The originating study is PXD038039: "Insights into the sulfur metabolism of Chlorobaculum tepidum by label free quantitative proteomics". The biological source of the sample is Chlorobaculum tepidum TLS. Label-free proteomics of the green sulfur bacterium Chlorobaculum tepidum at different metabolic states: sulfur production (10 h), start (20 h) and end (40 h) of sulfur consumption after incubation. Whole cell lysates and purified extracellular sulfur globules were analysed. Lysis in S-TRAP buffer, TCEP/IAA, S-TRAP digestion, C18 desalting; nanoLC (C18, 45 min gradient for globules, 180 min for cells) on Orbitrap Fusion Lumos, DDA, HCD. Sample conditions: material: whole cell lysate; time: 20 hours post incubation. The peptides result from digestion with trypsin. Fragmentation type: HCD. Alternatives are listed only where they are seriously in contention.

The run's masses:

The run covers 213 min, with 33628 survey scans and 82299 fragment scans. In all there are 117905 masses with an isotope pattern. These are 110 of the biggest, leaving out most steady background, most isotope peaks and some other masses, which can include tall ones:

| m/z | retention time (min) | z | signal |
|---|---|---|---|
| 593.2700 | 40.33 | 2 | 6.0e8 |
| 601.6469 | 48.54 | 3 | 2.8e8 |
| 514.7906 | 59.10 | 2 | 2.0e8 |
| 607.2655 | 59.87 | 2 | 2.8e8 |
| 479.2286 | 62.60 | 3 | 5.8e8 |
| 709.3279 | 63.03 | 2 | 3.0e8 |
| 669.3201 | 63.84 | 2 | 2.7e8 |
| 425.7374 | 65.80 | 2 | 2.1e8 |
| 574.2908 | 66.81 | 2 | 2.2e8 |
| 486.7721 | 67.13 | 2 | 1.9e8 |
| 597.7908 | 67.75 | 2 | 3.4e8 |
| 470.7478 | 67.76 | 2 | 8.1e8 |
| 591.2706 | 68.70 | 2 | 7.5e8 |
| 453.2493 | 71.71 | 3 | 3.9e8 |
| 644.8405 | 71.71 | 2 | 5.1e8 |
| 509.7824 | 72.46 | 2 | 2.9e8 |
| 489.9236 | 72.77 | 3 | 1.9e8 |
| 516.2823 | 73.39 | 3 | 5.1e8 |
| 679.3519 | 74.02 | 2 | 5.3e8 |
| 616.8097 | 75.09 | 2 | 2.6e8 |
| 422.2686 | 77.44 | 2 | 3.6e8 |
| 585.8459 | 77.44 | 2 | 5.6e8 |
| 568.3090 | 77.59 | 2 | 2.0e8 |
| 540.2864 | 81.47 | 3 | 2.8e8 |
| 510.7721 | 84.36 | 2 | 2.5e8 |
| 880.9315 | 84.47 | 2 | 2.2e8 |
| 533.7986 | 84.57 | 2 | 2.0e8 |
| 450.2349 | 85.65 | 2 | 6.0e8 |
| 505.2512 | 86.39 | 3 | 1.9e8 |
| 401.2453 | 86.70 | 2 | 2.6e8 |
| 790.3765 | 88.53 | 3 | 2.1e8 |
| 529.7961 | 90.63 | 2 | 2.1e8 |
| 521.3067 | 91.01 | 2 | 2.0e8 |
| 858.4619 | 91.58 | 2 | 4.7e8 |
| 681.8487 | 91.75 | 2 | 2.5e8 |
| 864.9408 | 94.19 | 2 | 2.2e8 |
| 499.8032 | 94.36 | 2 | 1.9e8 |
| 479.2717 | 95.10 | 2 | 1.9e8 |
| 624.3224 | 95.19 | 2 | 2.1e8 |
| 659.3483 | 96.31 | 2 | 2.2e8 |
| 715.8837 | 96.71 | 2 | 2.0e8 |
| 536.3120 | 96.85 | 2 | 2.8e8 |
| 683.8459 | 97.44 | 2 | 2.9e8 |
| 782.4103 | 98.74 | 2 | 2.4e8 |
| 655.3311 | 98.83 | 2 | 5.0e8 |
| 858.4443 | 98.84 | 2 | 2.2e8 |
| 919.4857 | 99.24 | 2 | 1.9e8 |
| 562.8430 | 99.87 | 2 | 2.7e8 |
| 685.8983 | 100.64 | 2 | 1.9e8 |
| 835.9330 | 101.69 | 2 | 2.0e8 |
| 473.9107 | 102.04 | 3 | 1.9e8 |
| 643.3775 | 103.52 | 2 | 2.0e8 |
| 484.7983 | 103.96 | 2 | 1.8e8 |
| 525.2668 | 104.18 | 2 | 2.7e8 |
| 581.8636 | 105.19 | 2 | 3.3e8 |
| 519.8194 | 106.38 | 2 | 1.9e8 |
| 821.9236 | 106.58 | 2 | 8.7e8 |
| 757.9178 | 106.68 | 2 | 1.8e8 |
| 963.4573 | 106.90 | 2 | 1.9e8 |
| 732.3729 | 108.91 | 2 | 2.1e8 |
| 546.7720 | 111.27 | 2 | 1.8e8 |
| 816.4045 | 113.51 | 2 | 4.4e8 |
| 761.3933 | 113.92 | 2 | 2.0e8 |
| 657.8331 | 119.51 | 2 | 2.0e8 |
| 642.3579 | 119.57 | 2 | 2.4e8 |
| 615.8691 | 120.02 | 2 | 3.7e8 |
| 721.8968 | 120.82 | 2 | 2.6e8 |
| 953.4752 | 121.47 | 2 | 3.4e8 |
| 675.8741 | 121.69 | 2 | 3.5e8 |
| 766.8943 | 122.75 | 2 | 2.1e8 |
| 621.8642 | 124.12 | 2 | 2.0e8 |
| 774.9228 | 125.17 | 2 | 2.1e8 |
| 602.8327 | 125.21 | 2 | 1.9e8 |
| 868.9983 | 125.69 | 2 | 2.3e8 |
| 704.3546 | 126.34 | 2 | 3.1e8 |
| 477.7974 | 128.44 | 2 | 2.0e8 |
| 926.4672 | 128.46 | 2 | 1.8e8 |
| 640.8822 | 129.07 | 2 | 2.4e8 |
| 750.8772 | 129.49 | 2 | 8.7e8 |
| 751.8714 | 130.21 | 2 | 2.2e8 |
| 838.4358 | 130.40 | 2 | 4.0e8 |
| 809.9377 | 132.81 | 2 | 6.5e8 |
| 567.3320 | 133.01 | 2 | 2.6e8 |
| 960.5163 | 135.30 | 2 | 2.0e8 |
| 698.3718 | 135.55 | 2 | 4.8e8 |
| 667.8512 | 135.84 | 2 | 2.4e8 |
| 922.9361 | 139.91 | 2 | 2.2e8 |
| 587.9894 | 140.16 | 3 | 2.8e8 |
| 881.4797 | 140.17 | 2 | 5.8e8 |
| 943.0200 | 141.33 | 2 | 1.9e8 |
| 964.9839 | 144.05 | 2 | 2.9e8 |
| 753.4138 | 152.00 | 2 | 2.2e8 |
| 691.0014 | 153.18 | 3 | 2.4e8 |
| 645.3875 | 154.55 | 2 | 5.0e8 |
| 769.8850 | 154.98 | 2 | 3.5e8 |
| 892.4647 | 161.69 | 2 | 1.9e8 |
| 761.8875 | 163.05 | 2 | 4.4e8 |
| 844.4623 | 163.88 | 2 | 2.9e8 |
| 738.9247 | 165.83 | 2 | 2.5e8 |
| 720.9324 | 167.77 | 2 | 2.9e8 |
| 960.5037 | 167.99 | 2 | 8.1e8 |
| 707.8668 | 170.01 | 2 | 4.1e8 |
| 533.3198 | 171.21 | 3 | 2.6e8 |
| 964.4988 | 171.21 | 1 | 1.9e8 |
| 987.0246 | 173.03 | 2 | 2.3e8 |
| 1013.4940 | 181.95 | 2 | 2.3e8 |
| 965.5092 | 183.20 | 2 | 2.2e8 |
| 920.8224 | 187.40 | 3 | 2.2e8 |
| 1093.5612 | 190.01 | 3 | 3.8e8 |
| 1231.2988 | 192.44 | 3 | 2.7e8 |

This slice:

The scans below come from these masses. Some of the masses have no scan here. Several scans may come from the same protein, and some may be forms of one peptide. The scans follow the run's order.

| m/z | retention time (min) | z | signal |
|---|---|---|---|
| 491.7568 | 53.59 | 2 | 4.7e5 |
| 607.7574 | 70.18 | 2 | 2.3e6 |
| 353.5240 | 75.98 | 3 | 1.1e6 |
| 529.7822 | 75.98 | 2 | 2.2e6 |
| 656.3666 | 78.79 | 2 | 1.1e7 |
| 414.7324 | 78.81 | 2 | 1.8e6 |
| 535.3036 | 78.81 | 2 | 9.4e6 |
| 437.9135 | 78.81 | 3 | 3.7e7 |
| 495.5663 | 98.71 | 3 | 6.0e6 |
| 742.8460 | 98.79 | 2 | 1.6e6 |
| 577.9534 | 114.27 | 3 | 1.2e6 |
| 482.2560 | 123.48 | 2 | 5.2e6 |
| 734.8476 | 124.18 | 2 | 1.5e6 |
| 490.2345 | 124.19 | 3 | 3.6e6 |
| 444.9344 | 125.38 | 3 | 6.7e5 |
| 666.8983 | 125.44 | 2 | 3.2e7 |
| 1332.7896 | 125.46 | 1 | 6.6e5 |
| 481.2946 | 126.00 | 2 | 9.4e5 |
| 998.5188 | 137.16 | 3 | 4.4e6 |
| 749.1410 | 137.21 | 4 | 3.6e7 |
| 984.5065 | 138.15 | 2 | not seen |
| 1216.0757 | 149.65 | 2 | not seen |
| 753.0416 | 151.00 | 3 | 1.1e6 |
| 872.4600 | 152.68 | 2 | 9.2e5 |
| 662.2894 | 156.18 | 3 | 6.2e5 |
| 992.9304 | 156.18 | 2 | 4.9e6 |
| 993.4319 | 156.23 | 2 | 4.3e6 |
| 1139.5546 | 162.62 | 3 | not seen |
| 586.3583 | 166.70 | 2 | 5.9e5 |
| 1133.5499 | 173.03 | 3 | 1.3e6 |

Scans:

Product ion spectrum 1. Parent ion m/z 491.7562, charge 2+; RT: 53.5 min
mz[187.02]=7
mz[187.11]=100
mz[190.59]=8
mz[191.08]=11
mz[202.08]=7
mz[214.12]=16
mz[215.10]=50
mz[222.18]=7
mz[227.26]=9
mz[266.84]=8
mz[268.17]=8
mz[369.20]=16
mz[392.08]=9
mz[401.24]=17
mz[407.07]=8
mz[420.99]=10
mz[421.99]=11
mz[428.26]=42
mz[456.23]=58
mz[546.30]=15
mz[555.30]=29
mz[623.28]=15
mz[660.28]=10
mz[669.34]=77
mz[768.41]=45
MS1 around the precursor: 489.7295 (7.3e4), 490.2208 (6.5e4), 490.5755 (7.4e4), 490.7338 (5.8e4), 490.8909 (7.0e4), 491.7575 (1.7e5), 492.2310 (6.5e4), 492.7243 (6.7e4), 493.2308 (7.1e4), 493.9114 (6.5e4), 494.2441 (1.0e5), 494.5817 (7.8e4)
Ranking:
1) DVVNVSGHR, probability 99%
Assignments: a2 187.11; int VN 214.12; b2 215.10; y3 369.20; y4 456.23; y5 555.30; y6 669.34; y7 768.41

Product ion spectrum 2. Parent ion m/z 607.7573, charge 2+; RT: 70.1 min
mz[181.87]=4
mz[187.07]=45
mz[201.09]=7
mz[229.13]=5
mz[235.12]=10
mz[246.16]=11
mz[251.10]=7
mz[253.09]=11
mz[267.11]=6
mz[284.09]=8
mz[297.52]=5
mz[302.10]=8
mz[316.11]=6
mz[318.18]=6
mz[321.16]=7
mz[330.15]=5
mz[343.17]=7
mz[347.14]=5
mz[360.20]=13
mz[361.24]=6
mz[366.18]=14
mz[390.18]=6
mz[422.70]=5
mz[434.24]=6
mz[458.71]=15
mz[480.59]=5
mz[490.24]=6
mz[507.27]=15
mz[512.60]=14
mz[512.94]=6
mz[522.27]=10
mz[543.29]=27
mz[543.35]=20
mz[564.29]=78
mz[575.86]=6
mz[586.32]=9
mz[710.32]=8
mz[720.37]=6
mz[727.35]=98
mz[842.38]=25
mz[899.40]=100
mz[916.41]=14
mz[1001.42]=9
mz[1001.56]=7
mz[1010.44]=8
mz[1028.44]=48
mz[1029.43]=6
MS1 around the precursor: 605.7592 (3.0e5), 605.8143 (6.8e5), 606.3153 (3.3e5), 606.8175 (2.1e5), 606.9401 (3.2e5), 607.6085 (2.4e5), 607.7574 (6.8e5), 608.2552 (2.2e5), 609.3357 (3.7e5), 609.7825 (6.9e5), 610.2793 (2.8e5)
Ranking: no peptide assigned

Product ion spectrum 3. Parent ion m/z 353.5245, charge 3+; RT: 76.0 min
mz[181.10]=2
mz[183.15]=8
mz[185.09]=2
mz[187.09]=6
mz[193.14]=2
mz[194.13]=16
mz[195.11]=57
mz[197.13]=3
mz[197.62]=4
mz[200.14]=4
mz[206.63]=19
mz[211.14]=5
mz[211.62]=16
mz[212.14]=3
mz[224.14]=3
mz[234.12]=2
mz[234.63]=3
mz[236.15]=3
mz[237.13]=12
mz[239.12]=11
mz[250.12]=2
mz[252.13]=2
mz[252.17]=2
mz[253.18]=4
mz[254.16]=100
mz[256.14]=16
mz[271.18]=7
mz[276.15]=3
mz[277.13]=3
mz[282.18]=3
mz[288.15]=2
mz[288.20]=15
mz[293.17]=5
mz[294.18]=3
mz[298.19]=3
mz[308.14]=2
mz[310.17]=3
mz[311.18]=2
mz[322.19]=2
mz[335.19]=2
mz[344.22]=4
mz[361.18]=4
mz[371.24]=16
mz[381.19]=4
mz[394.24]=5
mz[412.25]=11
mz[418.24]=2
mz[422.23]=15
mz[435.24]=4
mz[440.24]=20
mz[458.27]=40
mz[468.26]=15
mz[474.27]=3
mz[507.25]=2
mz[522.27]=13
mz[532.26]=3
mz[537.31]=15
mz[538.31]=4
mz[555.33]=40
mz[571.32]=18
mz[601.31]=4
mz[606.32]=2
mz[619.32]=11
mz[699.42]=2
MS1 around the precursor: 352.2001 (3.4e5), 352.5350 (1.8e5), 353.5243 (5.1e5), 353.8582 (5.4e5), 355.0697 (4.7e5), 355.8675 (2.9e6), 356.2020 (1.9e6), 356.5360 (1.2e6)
Ranking:
1) RPWPSM(+15.99)LR, probability 99%
Assignments: b3-H2O^2 211.62; b2-H2O 236.15; b2-NH3 237.13; b2 254.16; y2-NH3 271.18; y2 288.20; y5^2 310.17; y3-CH4SO 371.24; int PWP 381.19; a3 412.25; b3-H2O 422.23; y3 435.24; b3 440.24; y4-CH4SO 458.27; y4 522.27; y5-CH4SO 555.33; y5-H2O 601.31; b5-H2O 606.32; y5 619.32

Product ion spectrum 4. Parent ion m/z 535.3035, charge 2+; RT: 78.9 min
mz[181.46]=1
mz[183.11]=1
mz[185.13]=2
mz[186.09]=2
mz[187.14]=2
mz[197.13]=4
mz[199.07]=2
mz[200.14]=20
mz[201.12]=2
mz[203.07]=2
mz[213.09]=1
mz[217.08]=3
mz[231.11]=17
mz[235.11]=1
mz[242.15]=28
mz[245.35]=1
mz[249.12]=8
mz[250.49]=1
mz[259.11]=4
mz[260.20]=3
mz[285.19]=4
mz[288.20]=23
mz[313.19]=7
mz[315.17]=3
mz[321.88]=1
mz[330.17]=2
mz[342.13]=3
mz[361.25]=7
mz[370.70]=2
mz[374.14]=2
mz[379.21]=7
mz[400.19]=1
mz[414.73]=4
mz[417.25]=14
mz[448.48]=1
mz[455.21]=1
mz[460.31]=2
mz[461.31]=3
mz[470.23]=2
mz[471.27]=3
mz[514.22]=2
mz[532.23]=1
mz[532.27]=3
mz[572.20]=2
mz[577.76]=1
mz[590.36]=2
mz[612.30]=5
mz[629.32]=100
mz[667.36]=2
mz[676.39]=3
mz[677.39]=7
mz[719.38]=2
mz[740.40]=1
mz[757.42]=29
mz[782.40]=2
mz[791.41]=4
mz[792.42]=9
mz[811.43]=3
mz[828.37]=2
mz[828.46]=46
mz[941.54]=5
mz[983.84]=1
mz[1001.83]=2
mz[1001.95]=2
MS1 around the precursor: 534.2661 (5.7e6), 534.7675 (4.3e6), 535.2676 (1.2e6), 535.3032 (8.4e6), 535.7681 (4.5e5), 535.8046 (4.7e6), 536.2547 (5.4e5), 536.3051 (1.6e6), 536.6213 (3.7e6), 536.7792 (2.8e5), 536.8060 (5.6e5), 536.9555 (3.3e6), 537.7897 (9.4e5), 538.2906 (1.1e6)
Ranking:
1) GAIAKPDEIR, probability 99%
Assignments: int AI 185.13; int AK 200.14; int PD 213.09; b3 242.15; a4 285.19; y2 288.20; b4 313.19; y5^2 315.17; int PDE 342.13; y6-NH3^2 370.70; y6^2 379.21; y7^2 414.73; y3 417.25; int PDEI 455.21; int KPDE 470.23; y8^2 471.27; y4 532.27; y5-NH3 612.30; y5 629.32; y6-NH3 740.40; y6 757.42; b8 782.40; y7-NH3 811.43; y7 828.46; y8 941.54

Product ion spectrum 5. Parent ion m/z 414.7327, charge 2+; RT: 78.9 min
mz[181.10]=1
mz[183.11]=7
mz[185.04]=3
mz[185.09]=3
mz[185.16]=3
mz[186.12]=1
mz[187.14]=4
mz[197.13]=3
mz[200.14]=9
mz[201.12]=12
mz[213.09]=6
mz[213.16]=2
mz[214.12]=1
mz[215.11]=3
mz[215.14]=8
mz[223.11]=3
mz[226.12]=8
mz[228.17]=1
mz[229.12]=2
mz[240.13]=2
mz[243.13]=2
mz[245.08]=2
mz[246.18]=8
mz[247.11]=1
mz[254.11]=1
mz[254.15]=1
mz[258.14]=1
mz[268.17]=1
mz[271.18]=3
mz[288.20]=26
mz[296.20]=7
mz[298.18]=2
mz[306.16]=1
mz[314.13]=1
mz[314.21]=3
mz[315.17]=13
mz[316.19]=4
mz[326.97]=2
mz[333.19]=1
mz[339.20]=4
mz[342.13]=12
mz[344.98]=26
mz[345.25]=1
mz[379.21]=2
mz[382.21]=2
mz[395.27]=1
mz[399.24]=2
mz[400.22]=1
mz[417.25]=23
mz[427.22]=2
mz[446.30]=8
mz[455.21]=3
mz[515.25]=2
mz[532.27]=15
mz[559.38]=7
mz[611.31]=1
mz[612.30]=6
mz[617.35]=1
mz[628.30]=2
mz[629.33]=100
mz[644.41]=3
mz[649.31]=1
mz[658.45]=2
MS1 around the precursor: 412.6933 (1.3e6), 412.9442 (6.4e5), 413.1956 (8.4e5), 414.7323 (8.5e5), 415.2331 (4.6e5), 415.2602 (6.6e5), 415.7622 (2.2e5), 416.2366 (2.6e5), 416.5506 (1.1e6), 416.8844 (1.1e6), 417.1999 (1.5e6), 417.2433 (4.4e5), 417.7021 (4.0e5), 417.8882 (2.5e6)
Against scan 4, this peptide measures about 241.14 Da lighter. The two peak together, so the shorter may have broken off the longer in the ion source. The peaks in common include scan 4's y2, y3, y4, y5, y5^2 and y6^2.
Ranking:
1) AKPDEIR, probability 99%
Assignments: b2-NH3 183.11; int PD-CO 185.09; b2 200.14; int PD 213.09; int EI-CO 215.14; int EI 243.13; int DE 245.08; y2-NH3 271.18; y2 288.20; y5-H2O^2 306.16; y5^2 315.17; int PDE 342.13; y6^2 379.21; y3-H2O 399.24; y3-NH3 400.22; y3 417.25; int PDEI 455.21; y4-NH3 515.25; y4 532.27; y5-H2O 611.31; y5-NH3 612.30; y5 629.33

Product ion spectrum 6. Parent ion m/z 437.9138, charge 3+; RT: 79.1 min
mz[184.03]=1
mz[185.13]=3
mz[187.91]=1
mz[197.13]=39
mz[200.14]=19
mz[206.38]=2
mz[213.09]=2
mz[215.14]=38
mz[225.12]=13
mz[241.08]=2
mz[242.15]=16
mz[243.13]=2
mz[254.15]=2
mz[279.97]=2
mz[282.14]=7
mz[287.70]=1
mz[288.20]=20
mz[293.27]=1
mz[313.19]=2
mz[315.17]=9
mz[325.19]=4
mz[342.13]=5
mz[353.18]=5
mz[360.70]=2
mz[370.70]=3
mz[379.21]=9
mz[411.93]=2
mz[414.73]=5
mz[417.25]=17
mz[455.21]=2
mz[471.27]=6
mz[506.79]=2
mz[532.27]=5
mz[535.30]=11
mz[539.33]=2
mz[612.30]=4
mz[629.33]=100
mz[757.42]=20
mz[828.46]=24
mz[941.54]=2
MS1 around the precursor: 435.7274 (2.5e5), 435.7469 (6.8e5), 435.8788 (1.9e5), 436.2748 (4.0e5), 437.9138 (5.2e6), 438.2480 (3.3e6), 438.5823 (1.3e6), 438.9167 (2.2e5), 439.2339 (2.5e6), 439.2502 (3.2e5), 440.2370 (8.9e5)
Compared with scan 4, this peptide measures about 242.13 Da heavier. The two peak together, so the shorter may have broken off the longer in the ion source. Recurring here: scan 4's y5, y5^2, y6, y6^2, y7, y7^2, y8 and y8^2.
Ranking:
1) EIGAIAKPDEIR, probability 99%
Assignments: int AI 185.13; int AK 200.14; int PD 213.09; a2 215.14; b2-H2O 225.12; int IGA 242.15; b2 243.13; b3-H2O 282.14; y2 288.20; int GAIA 313.19; y5^2 315.17; int PDE 342.13; b4-H2O 353.18; y6-NH3^2 370.70; y6^2 379.21; y7^2 414.73; y3 417.25; int PDEI 455.21; y8^2 471.27; y9^2 506.79; y4 532.27; y10^2 535.30; y5-NH3 612.30; y5 629.33; y6 757.42; y7 828.46; y8 941.54

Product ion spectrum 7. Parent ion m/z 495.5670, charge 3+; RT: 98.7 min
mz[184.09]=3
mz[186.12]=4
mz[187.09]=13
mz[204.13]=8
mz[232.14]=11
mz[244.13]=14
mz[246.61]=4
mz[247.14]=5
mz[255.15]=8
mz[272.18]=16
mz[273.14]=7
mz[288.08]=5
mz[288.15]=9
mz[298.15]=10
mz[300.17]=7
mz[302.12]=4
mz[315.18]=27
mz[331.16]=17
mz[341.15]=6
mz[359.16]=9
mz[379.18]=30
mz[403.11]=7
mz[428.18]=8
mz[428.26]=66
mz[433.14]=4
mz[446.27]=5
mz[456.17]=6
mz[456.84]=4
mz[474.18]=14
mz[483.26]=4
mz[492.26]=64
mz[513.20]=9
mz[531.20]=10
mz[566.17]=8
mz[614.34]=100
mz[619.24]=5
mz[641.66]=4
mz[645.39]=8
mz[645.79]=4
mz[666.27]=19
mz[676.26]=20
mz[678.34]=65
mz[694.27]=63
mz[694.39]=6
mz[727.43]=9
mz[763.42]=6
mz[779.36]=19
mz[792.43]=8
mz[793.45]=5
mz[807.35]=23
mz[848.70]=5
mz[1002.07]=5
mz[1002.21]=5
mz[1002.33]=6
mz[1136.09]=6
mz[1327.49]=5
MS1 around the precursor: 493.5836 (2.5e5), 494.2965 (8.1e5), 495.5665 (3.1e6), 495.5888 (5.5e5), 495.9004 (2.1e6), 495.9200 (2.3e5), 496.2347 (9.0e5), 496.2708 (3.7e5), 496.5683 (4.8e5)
Ranking:
1) KDDDGYIWIM(+15.99)GR, probability 99%
Assignments: y2 232.14; b2 244.13; int IW-CO 272.18; int DDG 288.08; int IW 300.17; y3-CH4SO 315.18; a3 331.16; b3-H2O 341.15; b3 359.16; y3 379.18; int DDDG 403.11; y4-CH4SO 428.26; b4-H2O 456.17; b4 474.18; y4 492.26; b5-H2O 513.20; b5 531.20; y5-CH4SO 614.34; a6 666.27; b6-H2O 676.26; y5 678.34; b6 694.27; y6-CH4SO 727.43; a7 779.36; b7 807.35

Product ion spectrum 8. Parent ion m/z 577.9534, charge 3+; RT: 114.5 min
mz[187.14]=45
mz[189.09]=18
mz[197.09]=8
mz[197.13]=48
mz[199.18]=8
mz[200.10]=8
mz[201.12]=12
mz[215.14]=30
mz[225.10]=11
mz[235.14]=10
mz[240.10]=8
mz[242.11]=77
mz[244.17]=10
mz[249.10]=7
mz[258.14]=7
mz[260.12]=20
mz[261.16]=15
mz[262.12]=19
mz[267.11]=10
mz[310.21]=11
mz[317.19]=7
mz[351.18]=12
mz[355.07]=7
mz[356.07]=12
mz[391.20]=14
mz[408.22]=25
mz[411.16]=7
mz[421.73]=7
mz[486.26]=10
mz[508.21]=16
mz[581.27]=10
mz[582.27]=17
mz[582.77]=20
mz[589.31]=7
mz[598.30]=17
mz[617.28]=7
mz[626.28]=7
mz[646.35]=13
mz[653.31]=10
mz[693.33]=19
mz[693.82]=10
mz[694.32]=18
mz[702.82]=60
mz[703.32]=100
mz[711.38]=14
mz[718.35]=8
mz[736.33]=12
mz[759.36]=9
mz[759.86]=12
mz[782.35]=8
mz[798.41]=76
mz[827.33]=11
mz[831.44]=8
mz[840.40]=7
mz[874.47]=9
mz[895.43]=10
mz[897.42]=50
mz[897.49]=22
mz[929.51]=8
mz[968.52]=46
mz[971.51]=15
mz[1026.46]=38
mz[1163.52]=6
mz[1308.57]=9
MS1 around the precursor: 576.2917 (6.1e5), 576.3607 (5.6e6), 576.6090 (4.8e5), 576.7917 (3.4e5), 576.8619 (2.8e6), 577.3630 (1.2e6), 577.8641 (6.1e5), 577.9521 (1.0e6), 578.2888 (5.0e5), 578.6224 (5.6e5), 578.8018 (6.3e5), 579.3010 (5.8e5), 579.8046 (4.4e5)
Ranking:
1) LTLPGSHEGFDGGFAAR, probability 99%
Assignments: a2 187.14; b2-H2O 197.13; b2 215.14; int PGS 242.11; int GGF 262.12; b3-H2O 310.21; y3 317.19; int GSHE 411.16; int PGSHE 508.21; y11^2 582.27; y11^2 13C 582.77; y7 693.33; y14-H2O^2 693.82; y14^2 702.82; y14^2 13C 703.32; y15^2 759.36; y15^2 13C 759.86; y8 840.40; y9 897.42; y10 1026.46; y11 1163.52

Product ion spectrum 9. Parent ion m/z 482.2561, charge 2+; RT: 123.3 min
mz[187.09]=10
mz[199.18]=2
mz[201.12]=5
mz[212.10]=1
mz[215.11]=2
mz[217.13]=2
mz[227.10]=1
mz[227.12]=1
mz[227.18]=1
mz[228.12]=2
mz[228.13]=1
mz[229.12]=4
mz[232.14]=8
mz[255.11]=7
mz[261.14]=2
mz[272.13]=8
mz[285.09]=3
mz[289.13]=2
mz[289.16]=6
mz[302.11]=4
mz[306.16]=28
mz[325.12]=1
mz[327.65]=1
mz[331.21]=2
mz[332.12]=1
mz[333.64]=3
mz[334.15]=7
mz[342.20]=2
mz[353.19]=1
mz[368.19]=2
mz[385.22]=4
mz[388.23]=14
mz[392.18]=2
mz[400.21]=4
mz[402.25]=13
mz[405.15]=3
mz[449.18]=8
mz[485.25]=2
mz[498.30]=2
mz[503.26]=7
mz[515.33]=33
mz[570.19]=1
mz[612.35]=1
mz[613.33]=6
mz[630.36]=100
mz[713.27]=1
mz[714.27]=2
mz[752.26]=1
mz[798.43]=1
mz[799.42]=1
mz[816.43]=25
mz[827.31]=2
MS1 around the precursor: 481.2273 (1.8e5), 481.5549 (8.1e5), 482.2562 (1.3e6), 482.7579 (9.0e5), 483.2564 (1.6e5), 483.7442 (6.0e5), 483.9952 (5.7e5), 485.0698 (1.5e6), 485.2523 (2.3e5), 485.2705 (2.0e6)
Ranking:
1) FWDIINR, probability 99%
Assignments: int II-CO 199.18; int DI-CO 201.12; int II 227.18; int IN 228.13; int DI 229.12; y2-NH3 272.13; y2 289.16; int WD 302.11; a2 306.16; b2 334.15; int DII 342.20; y3-NH3 385.22; y6-NH3^2 400.21; y3 402.25; b3 449.18; y4-NH3 498.30; y4 515.33; y5-H2O 612.35; y5-NH3 613.33; y5 630.36; y6-H2O 798.43; y6 816.43

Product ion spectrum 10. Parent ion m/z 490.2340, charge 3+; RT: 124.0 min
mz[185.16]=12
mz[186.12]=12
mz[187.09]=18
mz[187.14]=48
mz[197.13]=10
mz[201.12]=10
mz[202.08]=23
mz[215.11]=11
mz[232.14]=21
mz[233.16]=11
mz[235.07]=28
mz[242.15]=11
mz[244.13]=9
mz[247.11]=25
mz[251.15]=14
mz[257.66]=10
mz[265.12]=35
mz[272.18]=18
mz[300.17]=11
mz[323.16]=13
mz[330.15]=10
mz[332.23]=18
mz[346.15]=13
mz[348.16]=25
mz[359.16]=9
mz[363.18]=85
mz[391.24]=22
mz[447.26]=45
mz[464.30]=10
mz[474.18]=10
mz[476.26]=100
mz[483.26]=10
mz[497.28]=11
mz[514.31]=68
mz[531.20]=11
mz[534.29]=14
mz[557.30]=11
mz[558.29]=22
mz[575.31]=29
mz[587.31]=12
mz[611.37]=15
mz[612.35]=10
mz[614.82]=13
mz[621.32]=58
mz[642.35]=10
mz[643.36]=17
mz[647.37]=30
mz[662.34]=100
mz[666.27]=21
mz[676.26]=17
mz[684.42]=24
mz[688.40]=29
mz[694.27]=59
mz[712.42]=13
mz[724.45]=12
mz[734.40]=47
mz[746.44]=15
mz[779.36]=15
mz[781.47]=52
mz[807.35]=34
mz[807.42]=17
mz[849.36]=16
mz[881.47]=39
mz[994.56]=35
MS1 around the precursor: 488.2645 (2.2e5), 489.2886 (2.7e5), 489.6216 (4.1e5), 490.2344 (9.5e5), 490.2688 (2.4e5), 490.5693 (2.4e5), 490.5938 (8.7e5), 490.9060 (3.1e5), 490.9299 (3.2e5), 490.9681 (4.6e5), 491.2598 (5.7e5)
Against scan 7, this peptide measures about 16.00 Da lighter. Shared peaks include that scan's b2, b3, b4, b5, b6, b7 and y2. Shifted by that mass: scan 7's y3 to 363.18, y4 to 476.26, y5 to 662.34.
Ranking:
1) KDDDGYIWIMGR, probability 99%
Assignments: y2-NH3 215.11; y2 232.14; b2 244.13; y5-NH3^2 323.16; y3-NH3 346.15; b3 359.16; y3 363.18; b4 474.18; y4 476.26; b5 531.20; y5 662.34; a6 666.27; b6-H2O 676.26; b6 694.27; a7 779.36; b7 807.35

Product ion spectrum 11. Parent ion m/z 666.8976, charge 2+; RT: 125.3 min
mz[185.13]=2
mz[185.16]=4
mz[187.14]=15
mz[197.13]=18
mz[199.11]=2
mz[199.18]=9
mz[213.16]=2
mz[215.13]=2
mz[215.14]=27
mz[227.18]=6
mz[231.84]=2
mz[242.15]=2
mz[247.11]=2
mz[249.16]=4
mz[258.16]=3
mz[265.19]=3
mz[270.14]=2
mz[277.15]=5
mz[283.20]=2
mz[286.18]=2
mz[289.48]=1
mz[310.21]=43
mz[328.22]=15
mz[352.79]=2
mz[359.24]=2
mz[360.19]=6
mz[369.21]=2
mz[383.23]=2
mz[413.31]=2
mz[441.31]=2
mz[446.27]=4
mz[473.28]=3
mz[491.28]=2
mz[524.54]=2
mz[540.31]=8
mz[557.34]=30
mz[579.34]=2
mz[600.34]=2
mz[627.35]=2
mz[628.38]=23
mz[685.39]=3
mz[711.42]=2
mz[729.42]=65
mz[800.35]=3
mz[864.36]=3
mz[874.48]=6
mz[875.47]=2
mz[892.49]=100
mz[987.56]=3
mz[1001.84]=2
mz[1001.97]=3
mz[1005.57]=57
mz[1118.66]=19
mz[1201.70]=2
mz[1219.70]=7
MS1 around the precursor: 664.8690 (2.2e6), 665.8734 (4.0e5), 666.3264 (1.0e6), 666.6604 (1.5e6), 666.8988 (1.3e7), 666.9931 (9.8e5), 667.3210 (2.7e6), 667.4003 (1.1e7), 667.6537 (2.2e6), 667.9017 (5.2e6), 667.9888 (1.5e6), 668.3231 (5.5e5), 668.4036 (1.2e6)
Ranking:
1) ITILYTAPTAIR, probability 99%
Assignments: int AI 185.13; a2 187.14; b2-H2O 197.13; int PT 199.11; int IL-CO 199.18; b2 215.14; int IL 227.18; int LY-CO 249.16; int TAP 270.14; int LY 277.15; int TAI 286.18; b3-H2O 310.21; b3 328.22; y3 359.24; int PTAI 383.23; a4 413.31; b4 441.31; int TILY 491.28; y5-NH3 540.31; y5 557.34; y6 628.38; y7-H2O 711.42; y7 729.42; y8-H2O 874.48; y8-NH3 875.47; y8 892.49; y9-H2O 987.56; y9 1005.57; y10 1118.66; y11-H2O 1201.70; y11 1219.70

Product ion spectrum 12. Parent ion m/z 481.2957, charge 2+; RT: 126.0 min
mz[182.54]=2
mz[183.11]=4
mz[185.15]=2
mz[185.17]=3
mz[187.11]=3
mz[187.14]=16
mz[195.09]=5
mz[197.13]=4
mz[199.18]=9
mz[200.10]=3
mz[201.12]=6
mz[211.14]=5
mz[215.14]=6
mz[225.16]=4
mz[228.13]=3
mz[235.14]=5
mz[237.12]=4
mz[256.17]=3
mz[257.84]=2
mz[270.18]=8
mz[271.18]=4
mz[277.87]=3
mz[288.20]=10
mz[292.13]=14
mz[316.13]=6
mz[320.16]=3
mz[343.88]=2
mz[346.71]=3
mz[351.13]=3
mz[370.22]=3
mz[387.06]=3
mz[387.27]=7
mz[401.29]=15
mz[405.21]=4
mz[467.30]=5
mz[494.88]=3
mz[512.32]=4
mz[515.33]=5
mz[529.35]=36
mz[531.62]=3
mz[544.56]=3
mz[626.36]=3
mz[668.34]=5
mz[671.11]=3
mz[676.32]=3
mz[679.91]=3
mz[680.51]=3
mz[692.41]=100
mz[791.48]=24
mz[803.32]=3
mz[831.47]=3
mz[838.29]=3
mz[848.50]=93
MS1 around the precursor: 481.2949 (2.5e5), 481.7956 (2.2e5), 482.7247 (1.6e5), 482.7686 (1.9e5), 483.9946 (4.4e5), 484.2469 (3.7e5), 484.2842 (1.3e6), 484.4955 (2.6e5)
Ranking:
1) LGVYQLLR, probability 99%
Assignments: b3 270.18; y2-NH3 271.18; y2 288.20; int YQ 292.13; int GVY 320.16; y5^2 346.71; y3 401.29; int YQL 405.21; y4-NH3 512.32; y4 529.35; y5 692.41; y6 791.48; y7-NH3 831.47; y7 848.50

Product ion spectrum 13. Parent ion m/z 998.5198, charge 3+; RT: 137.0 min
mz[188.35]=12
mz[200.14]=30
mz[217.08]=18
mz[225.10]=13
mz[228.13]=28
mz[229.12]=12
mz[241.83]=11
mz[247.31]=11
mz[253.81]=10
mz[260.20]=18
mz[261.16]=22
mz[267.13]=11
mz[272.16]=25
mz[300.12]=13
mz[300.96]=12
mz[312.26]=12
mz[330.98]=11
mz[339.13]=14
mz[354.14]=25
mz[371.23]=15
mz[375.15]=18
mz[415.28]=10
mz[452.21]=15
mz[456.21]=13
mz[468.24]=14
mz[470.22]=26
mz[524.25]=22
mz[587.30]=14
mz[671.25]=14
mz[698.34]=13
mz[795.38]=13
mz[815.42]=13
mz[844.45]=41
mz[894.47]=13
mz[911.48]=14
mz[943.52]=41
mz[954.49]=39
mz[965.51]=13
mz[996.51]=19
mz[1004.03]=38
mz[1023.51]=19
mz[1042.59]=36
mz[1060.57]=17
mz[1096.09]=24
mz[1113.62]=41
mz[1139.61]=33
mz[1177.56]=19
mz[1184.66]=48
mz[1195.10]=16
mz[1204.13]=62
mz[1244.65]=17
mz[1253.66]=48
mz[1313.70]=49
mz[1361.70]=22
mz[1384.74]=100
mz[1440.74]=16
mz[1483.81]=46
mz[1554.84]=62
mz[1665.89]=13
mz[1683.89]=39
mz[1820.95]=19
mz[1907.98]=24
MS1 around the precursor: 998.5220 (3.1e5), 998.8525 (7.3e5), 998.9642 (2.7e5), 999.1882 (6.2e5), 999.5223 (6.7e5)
Ranking:
1) LGTSEVESALVSHEAVAEAAVVSRPDEIK, probability 99%
Assignments: int SE 217.08; int SH 225.10; int EV 229.12; y2 260.20; b3 272.16; int SHE 354.14; y3-H2O 371.23; int GTSE 375.15; b5-H2O 470.22; b6 587.30; b7-H2O 698.34; y7 844.45; y8 943.52; y18^2 954.49; y19^2 1004.03; y9 1042.59; y20^2 1060.57; y21^2 1096.09; y10 1113.62; y22^2 1139.61; y11 1184.66; y23-H2O^2 1195.10; y23^2 1204.13; y24-H2O^2 1244.65; y24^2 1253.66; y12 1313.70; y26^2 1361.70; y13 1384.74; y28^2 1440.74; y14 1483.81; y15 1554.84; y16-H2O 1665.89; y16 1683.89; y17 1820.95; y18 1907.98

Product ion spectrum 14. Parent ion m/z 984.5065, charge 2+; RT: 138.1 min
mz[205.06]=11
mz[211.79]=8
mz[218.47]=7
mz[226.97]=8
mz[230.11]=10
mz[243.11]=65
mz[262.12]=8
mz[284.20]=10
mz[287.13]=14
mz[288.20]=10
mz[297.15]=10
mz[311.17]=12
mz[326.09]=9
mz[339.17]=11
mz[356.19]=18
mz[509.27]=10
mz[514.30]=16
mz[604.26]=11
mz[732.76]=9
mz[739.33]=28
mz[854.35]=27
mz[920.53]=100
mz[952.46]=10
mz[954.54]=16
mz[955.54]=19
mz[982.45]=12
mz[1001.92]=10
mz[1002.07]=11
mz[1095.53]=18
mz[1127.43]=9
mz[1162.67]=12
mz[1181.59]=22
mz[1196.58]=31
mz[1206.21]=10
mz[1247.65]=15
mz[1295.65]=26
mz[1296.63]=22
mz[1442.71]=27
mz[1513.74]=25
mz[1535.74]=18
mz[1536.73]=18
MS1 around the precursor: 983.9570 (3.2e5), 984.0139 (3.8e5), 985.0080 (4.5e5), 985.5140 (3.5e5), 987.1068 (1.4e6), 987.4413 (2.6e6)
Ranking:
1) GNALVAFVTLKDGYEGDAK, probability 98%
Assignments: b3 243.11; int ALV 284.20; b4-NH3 339.17; b4 356.19; b6-NH3 509.27; y7 739.33; y8 854.35; y9 982.45; y10 1095.53; y11 1196.58; y12 1295.65; y13 1442.71; y14 1513.74

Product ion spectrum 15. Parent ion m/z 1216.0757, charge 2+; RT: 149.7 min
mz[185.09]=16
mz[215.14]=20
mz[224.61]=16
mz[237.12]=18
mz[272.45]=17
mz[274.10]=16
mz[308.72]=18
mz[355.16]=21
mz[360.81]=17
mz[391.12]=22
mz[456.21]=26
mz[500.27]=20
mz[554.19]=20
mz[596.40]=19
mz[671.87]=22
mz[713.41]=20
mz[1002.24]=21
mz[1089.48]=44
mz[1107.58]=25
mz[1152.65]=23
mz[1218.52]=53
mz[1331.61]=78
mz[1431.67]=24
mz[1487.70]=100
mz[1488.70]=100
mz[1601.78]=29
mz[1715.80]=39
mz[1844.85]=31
Ranking:
1) GDVTTLEDLGVIENLREQEDEG, probability 90%
Assignments: int TL 215.14; b4-H2O 355.16; b5-H2O 456.21; y9 1089.48; y10 1218.52; y11 1331.61; y13 1487.70; y13 13C 1488.70; y15 1715.80; y16 1844.85

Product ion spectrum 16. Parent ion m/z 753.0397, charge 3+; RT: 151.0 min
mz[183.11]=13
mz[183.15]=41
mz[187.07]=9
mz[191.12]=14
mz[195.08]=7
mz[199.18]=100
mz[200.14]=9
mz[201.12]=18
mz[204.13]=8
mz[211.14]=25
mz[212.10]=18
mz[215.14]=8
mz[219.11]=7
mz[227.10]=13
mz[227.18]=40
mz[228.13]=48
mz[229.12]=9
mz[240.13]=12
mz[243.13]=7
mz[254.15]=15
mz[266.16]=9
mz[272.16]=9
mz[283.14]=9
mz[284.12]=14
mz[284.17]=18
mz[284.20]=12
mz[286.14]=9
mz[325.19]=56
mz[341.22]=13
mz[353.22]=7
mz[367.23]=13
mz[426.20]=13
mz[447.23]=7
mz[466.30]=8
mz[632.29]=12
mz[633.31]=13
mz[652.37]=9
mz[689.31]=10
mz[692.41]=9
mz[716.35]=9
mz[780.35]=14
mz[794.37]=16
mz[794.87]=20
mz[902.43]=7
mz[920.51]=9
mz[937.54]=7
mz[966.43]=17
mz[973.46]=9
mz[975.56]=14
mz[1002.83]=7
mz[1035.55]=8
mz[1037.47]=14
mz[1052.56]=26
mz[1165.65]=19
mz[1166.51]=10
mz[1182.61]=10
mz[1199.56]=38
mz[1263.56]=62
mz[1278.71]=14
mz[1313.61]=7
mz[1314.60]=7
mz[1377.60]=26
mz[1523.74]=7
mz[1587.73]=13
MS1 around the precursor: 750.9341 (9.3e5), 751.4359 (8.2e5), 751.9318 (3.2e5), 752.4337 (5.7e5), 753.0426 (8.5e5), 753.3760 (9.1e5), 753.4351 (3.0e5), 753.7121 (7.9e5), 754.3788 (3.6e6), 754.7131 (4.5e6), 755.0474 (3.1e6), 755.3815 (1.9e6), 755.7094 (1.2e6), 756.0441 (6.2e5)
Ranking:
1) LLGTVGEPINPEAWM(+15.99)WYHK, probability 99%
Assignments: a2 199.18; b2 227.18; int LGT-H2O 254.15; y2-H2O 266.16; int LGT 272.16; int GEP 284.12; y2 284.17; b3 284.20; int VGE 286.14; int PIN 325.19; b4-H2O 367.23; y3 447.23; b5-H2O 466.30; y9^2 632.29; y4 633.31; b7-H2O 652.37; y10^2 689.31; y5-CH4SO 716.35; y5 780.35; y12^2 794.37; y12^2 13C 794.87; y6-CH4SO 902.43; y6 966.43; y7-CH4SO 973.46; y7 1037.47; y8 1166.51; y9-CH4SO 1199.56; y9 1263.56; y10-CH4SO 1313.61; y10 1377.60; y12-CH4SO 1523.74; y12 1587.73
Looks chimeric with: INLIDYNSIVTLK, charge 2, m/z 753.43; its peaks: b2 228.13; b3 341.22; y8 937.54; y9 1052.56; y10 1165.65

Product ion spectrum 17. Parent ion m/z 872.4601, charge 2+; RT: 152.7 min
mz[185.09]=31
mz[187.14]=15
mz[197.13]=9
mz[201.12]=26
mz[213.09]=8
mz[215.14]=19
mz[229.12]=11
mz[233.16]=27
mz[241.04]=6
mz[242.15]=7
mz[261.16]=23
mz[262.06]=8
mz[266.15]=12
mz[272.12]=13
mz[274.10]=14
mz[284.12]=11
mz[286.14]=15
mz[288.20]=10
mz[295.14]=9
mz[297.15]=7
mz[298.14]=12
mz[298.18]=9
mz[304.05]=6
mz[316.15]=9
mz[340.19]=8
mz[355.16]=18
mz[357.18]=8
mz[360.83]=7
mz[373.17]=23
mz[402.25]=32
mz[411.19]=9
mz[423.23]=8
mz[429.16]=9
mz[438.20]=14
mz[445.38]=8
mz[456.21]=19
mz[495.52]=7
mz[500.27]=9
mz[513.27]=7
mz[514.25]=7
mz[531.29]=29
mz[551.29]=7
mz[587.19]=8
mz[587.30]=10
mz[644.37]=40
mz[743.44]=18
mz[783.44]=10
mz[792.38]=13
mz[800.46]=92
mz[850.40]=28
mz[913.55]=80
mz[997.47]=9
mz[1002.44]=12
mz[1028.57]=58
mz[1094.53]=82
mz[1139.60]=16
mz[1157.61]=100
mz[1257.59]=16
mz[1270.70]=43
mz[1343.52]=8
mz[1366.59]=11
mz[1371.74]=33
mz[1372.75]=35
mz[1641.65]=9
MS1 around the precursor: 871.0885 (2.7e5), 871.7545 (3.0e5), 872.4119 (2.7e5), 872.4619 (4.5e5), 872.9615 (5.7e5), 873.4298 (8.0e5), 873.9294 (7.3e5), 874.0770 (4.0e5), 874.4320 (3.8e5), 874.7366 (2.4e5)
Against scan 15, this peptide measures about 687.23 Da lighter. Shifted by that mass: that scan's y9 to 402.25 (y3 here), y10 to 531.29 (y4 here), y11 to 644.37 (y5 here), y13 to 800.46 (y7 here), y15 to 1028.57 (y9 here).
Ranking:
1) GDVTTLEDLGVIENLR, probability 99%
Assignments: int TL-CO 187.14; int TL-H2O 197.13; int VT 201.12; int TL 215.14; int DL 229.12; b3 272.12; int DLG 286.14; y2 288.20; int DVT-H2O 298.14; int DVT 316.15; b4-H2O 355.16; int IEN 357.18; b4 373.17; y3 402.25; b5-H2O 456.21; y4 531.29; b6 587.30; y5 644.37; y6 743.44; y7-NH3 783.44; y7 800.46; y8 913.55; y9 1028.57; y10-H2O 1139.60; y10 1157.61; y11 1270.70; y12 1371.74; y12 13C 1372.75
Looks chimeric with: FLLDYPFPENTAYR, charge 2, m/z 873.43; its peaks: b2 261.16; y7 850.40; y8 997.47; y9 1094.53; y10 1257.59

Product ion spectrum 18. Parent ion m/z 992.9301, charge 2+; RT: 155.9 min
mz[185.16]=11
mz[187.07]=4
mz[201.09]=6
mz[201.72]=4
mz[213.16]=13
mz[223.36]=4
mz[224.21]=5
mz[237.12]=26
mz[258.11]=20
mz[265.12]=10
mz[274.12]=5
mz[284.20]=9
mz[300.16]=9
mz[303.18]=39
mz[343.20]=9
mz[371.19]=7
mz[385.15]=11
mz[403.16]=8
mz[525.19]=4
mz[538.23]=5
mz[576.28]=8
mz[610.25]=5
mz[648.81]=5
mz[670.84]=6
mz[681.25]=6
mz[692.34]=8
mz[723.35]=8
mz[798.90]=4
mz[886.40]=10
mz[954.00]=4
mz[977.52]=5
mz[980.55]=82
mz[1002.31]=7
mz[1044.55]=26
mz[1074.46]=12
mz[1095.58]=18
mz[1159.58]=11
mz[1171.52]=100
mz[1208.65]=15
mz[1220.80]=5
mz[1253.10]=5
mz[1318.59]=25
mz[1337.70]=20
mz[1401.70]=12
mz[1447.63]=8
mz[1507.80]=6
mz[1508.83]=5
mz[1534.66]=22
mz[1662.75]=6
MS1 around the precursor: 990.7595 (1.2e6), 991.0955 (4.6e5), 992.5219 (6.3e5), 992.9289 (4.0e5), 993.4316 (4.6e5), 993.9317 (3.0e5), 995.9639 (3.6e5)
Ranking:
1) TYWSEFPGMYFTGDGAR, probability 99%
Assignments: a2 237.12; b2 265.12; int WS 274.12; y3 303.18; int WSE-H2O 385.15; int WSE 403.16; b4 538.23; y6 576.28; y7 723.35; y8 886.40; y10 1074.46; y11 1171.52; y12 1318.59; y13 1447.63; y14 1534.66

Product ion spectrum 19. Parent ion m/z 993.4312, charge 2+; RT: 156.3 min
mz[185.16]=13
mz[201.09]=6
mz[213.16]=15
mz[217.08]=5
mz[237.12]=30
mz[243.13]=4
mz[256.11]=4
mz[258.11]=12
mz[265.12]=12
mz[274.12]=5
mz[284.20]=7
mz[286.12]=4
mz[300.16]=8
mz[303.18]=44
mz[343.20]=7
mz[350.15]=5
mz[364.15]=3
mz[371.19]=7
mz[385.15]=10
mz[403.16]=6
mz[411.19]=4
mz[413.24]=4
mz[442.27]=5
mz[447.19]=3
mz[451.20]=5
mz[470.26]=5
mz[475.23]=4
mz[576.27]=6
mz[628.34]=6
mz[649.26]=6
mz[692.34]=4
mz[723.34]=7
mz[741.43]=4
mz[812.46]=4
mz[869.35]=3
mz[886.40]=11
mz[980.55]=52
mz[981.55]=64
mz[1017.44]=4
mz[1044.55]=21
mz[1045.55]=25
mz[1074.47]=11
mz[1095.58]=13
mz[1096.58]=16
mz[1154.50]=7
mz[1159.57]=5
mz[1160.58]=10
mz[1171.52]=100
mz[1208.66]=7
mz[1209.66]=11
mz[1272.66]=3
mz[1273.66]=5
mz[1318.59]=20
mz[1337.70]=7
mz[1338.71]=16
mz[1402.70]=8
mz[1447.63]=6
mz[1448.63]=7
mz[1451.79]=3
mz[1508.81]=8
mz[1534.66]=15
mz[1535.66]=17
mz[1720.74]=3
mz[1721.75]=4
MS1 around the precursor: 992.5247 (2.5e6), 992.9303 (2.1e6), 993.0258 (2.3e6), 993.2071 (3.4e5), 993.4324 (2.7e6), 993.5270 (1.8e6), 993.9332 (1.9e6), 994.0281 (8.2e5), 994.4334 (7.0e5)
Ranking:
1) TYWSEFPGMYFTGDGAR with an M+1 precursor, probability 99%
Assignments: a2 237.12; b2 265.12; int PGM 286.12; y3 303.18; int SEF 364.15; int WSE-H2O 385.15; int WSE 403.16; b3 451.20; y5 475.23; y6 576.27; b5-H2O 649.26; y7 723.34; y8 886.40; y9 1017.44; y10 1074.47; y11-NH3 1154.50; y11 1171.52; y12 1318.59; y13 1447.63; y13 13C 1448.63; y14 1534.66; y14 13C 1535.66; y15 1720.74; y15 13C 1721.75

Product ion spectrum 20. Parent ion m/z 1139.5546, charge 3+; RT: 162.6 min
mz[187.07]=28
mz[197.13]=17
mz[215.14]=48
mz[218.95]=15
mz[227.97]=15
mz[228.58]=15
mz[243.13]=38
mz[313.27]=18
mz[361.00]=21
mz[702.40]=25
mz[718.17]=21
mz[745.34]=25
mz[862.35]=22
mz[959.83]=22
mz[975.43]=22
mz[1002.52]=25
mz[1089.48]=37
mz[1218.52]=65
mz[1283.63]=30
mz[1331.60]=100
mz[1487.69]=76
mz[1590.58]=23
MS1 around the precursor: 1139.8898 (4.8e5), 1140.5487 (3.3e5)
Relative to scan 15, this peptide measures about 985.51 Da heavier. Shared peaks include that scan's y9, y10, y11 and y13.
Ranking:
1) ELATSNEIKGDVTTLEDLGVIENLREQEDEG, probability 90%
Assignments: y2-H2O 187.07; a2 215.14; b2 243.13; b7 745.34; y7 862.35; y8 975.43; y9 1089.48; y10 1218.52; y11 1331.60; y13 1487.69

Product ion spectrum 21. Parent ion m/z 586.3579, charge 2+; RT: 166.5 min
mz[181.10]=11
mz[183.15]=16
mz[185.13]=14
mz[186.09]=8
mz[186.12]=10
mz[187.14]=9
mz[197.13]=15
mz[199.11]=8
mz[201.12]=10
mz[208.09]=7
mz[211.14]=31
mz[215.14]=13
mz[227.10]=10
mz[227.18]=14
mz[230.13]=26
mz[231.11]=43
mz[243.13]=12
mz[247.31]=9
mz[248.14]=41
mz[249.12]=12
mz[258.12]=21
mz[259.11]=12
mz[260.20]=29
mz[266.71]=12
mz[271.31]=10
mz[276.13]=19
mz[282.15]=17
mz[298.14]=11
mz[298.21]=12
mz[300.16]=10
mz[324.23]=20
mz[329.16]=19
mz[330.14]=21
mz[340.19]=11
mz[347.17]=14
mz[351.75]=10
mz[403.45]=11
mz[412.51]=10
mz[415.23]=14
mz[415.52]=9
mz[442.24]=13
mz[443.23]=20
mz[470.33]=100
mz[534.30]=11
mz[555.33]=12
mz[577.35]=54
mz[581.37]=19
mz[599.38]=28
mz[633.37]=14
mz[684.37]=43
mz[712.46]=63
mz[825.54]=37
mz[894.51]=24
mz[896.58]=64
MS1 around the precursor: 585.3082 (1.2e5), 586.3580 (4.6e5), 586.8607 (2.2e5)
Ranking:
1) QFALLEPLLK, probability 99%
Assignments: int PL-CO 183.15; int AL 185.13; int EP-CO 199.11; int PL 211.14; int LE-CO 215.14; int EP 227.10; int LL 227.18; int LE 243.13; a2 248.14; b2-H2O 258.12; b2-NH3 259.11; y2 260.20; b2 276.13; int ALL 298.21; int PLL 324.23; b3-H2O 329.16; b3-NH3 330.14; int LEP 340.19; b3 347.17; b4-H2O 442.24; b4-NH3 443.23; y4 470.33; b5-H2O 555.33; precursor-H2O^2 577.35; y5-H2O 581.37; y5 599.38; b6-H2O 684.37; y6 712.46; y7 825.54; b8-H2O 894.51; y8 896.58

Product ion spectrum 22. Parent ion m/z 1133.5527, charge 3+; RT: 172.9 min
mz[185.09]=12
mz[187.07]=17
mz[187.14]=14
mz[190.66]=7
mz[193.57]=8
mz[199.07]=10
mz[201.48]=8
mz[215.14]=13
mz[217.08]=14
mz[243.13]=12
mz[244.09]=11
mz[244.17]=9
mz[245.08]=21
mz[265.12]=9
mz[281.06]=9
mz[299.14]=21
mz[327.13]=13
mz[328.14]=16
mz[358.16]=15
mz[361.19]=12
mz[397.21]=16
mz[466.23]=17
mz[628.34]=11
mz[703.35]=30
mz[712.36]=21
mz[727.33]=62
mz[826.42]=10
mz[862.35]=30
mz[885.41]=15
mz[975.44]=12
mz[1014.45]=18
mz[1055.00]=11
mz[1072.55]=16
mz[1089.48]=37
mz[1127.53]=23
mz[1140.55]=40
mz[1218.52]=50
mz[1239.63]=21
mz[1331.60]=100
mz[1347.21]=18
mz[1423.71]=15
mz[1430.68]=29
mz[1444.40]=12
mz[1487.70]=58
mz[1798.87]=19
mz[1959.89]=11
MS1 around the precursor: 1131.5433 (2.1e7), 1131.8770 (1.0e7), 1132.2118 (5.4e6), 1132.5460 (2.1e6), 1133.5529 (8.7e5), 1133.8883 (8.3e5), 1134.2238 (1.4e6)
Ranking:
1) ELATS(-18.01)NEIKGDVTTLEDLGVIENLREQEDEG, probability 15%
2) ELAT(-18.01)SNEIKGDVTTLEDLGVIENLREQEDEG, probability 15%
3) something else, probability 70%
Assignments, taking the likeliest candidate: y2-H2O 187.07; a2 215.14; int ED-CO 217.08; b2 243.13; int NE 244.09; int ED 245.08; int LED 358.16; b4-H2O 397.21; b5-H2O 466.23; b14-H2O^2 712.36; b7 727.33; y7 862.35; y8 975.44; y9 1089.48; b11 1140.55; y10 1218.52; b12 1239.63; y11 1331.60; b25^2 1347.21; b14-H2O 1423.71; y12 1430.68; y13 1487.70; b17 1798.87

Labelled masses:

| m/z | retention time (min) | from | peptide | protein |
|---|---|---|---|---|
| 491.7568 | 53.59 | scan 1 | DVVNVSGHR | acsA |
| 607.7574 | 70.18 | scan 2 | unassigned | - |
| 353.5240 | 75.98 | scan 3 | RPWPSM(+15.99)LR | acsA |
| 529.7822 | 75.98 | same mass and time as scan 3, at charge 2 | RPWPSM(+15.99)LR | acsA |
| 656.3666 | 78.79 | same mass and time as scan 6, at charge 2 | EIGAIAKPDEIR | acsA |
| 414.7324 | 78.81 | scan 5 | AKPDEIR | acsA |
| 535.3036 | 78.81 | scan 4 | GAIAKPDEIR | acsA |
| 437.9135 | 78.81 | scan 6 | EIGAIAKPDEIR | acsA |
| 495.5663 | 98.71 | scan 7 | KDDDGYIWIM(+15.99)GR | acsA |
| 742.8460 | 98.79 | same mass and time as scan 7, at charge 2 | KDDDGYIWIM(+15.99)GR | acsA |
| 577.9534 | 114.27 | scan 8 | LTLPGSHEGFDGGFAAR | sun |
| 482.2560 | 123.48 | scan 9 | FWDIINR | acsA |
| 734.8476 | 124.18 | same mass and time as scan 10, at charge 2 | KDDDGYIWIMGR | acsA |
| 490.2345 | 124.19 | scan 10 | KDDDGYIWIMGR | acsA |
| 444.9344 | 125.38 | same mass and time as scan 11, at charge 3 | ITILYTAPTAIR | acsA |
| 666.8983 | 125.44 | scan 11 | ITILYTAPTAIR | acsA |
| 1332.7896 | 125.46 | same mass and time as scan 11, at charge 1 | ITILYTAPTAIR | acsA |
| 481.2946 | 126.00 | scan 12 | LGVYQLLR | sun |
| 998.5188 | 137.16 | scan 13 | LGTSEVESALVSHEAVAEAAVVSRPDEIK | acsA |
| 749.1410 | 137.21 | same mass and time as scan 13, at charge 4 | LGTSEVESALVSHEAVAEAAVVSRPDEIK | acsA |
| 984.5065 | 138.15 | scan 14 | GNALVAFVTLKDGYEGDAK | acsA |
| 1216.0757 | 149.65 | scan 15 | GDVTTLEDLGVIENLREQEDEG | acsA |
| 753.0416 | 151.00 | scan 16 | LLGTVGEPINPEAWM(+15.99)WYHK | acsA |
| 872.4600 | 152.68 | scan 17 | GDVTTLEDLGVIENLR | acsA |
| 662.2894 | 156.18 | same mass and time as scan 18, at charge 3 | TYWSEFPGMYFTGDGAR | acsA |
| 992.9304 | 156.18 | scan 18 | TYWSEFPGMYFTGDGAR | acsA |
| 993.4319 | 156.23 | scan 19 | TYWSEFPGMYFTGDGAR with an M+1 precursor | acsA |
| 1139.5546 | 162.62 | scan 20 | ELATSNEIKGDVTTLEDLGVIENLREQEDEG | acsA |
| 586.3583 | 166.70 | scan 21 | QFALLEPLLK | sun |
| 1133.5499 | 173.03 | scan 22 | ELATS(-18.01)NEIKGDVTTLEDLGVIENLREQEDEG (only a guess) | acsA, if the peptide is right |

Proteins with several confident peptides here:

- Scans 1, 3, 4, 5, 6, 7, 9, 10, 11, 13, 14, 15, 16, 17, 18, 19 and 20: 15 peptides of Acetyl-coenzyme A synthetase (acsA, Q8KBY0). These scans cover residues 354-360, 363-374, 394-412, 480-487, 499-527, 530-586, 598-609 and 629-659 of its 659 residues. Scan 22 may belong here too.
- Scans 8, 12 and 21: 3 peptides of 16S rRNA (cytosine(967)-C(5))-methyltransferase (sun, Q8KES9). These scans cover residues 80-87, 219-228 and 406-422 of its 428 residues.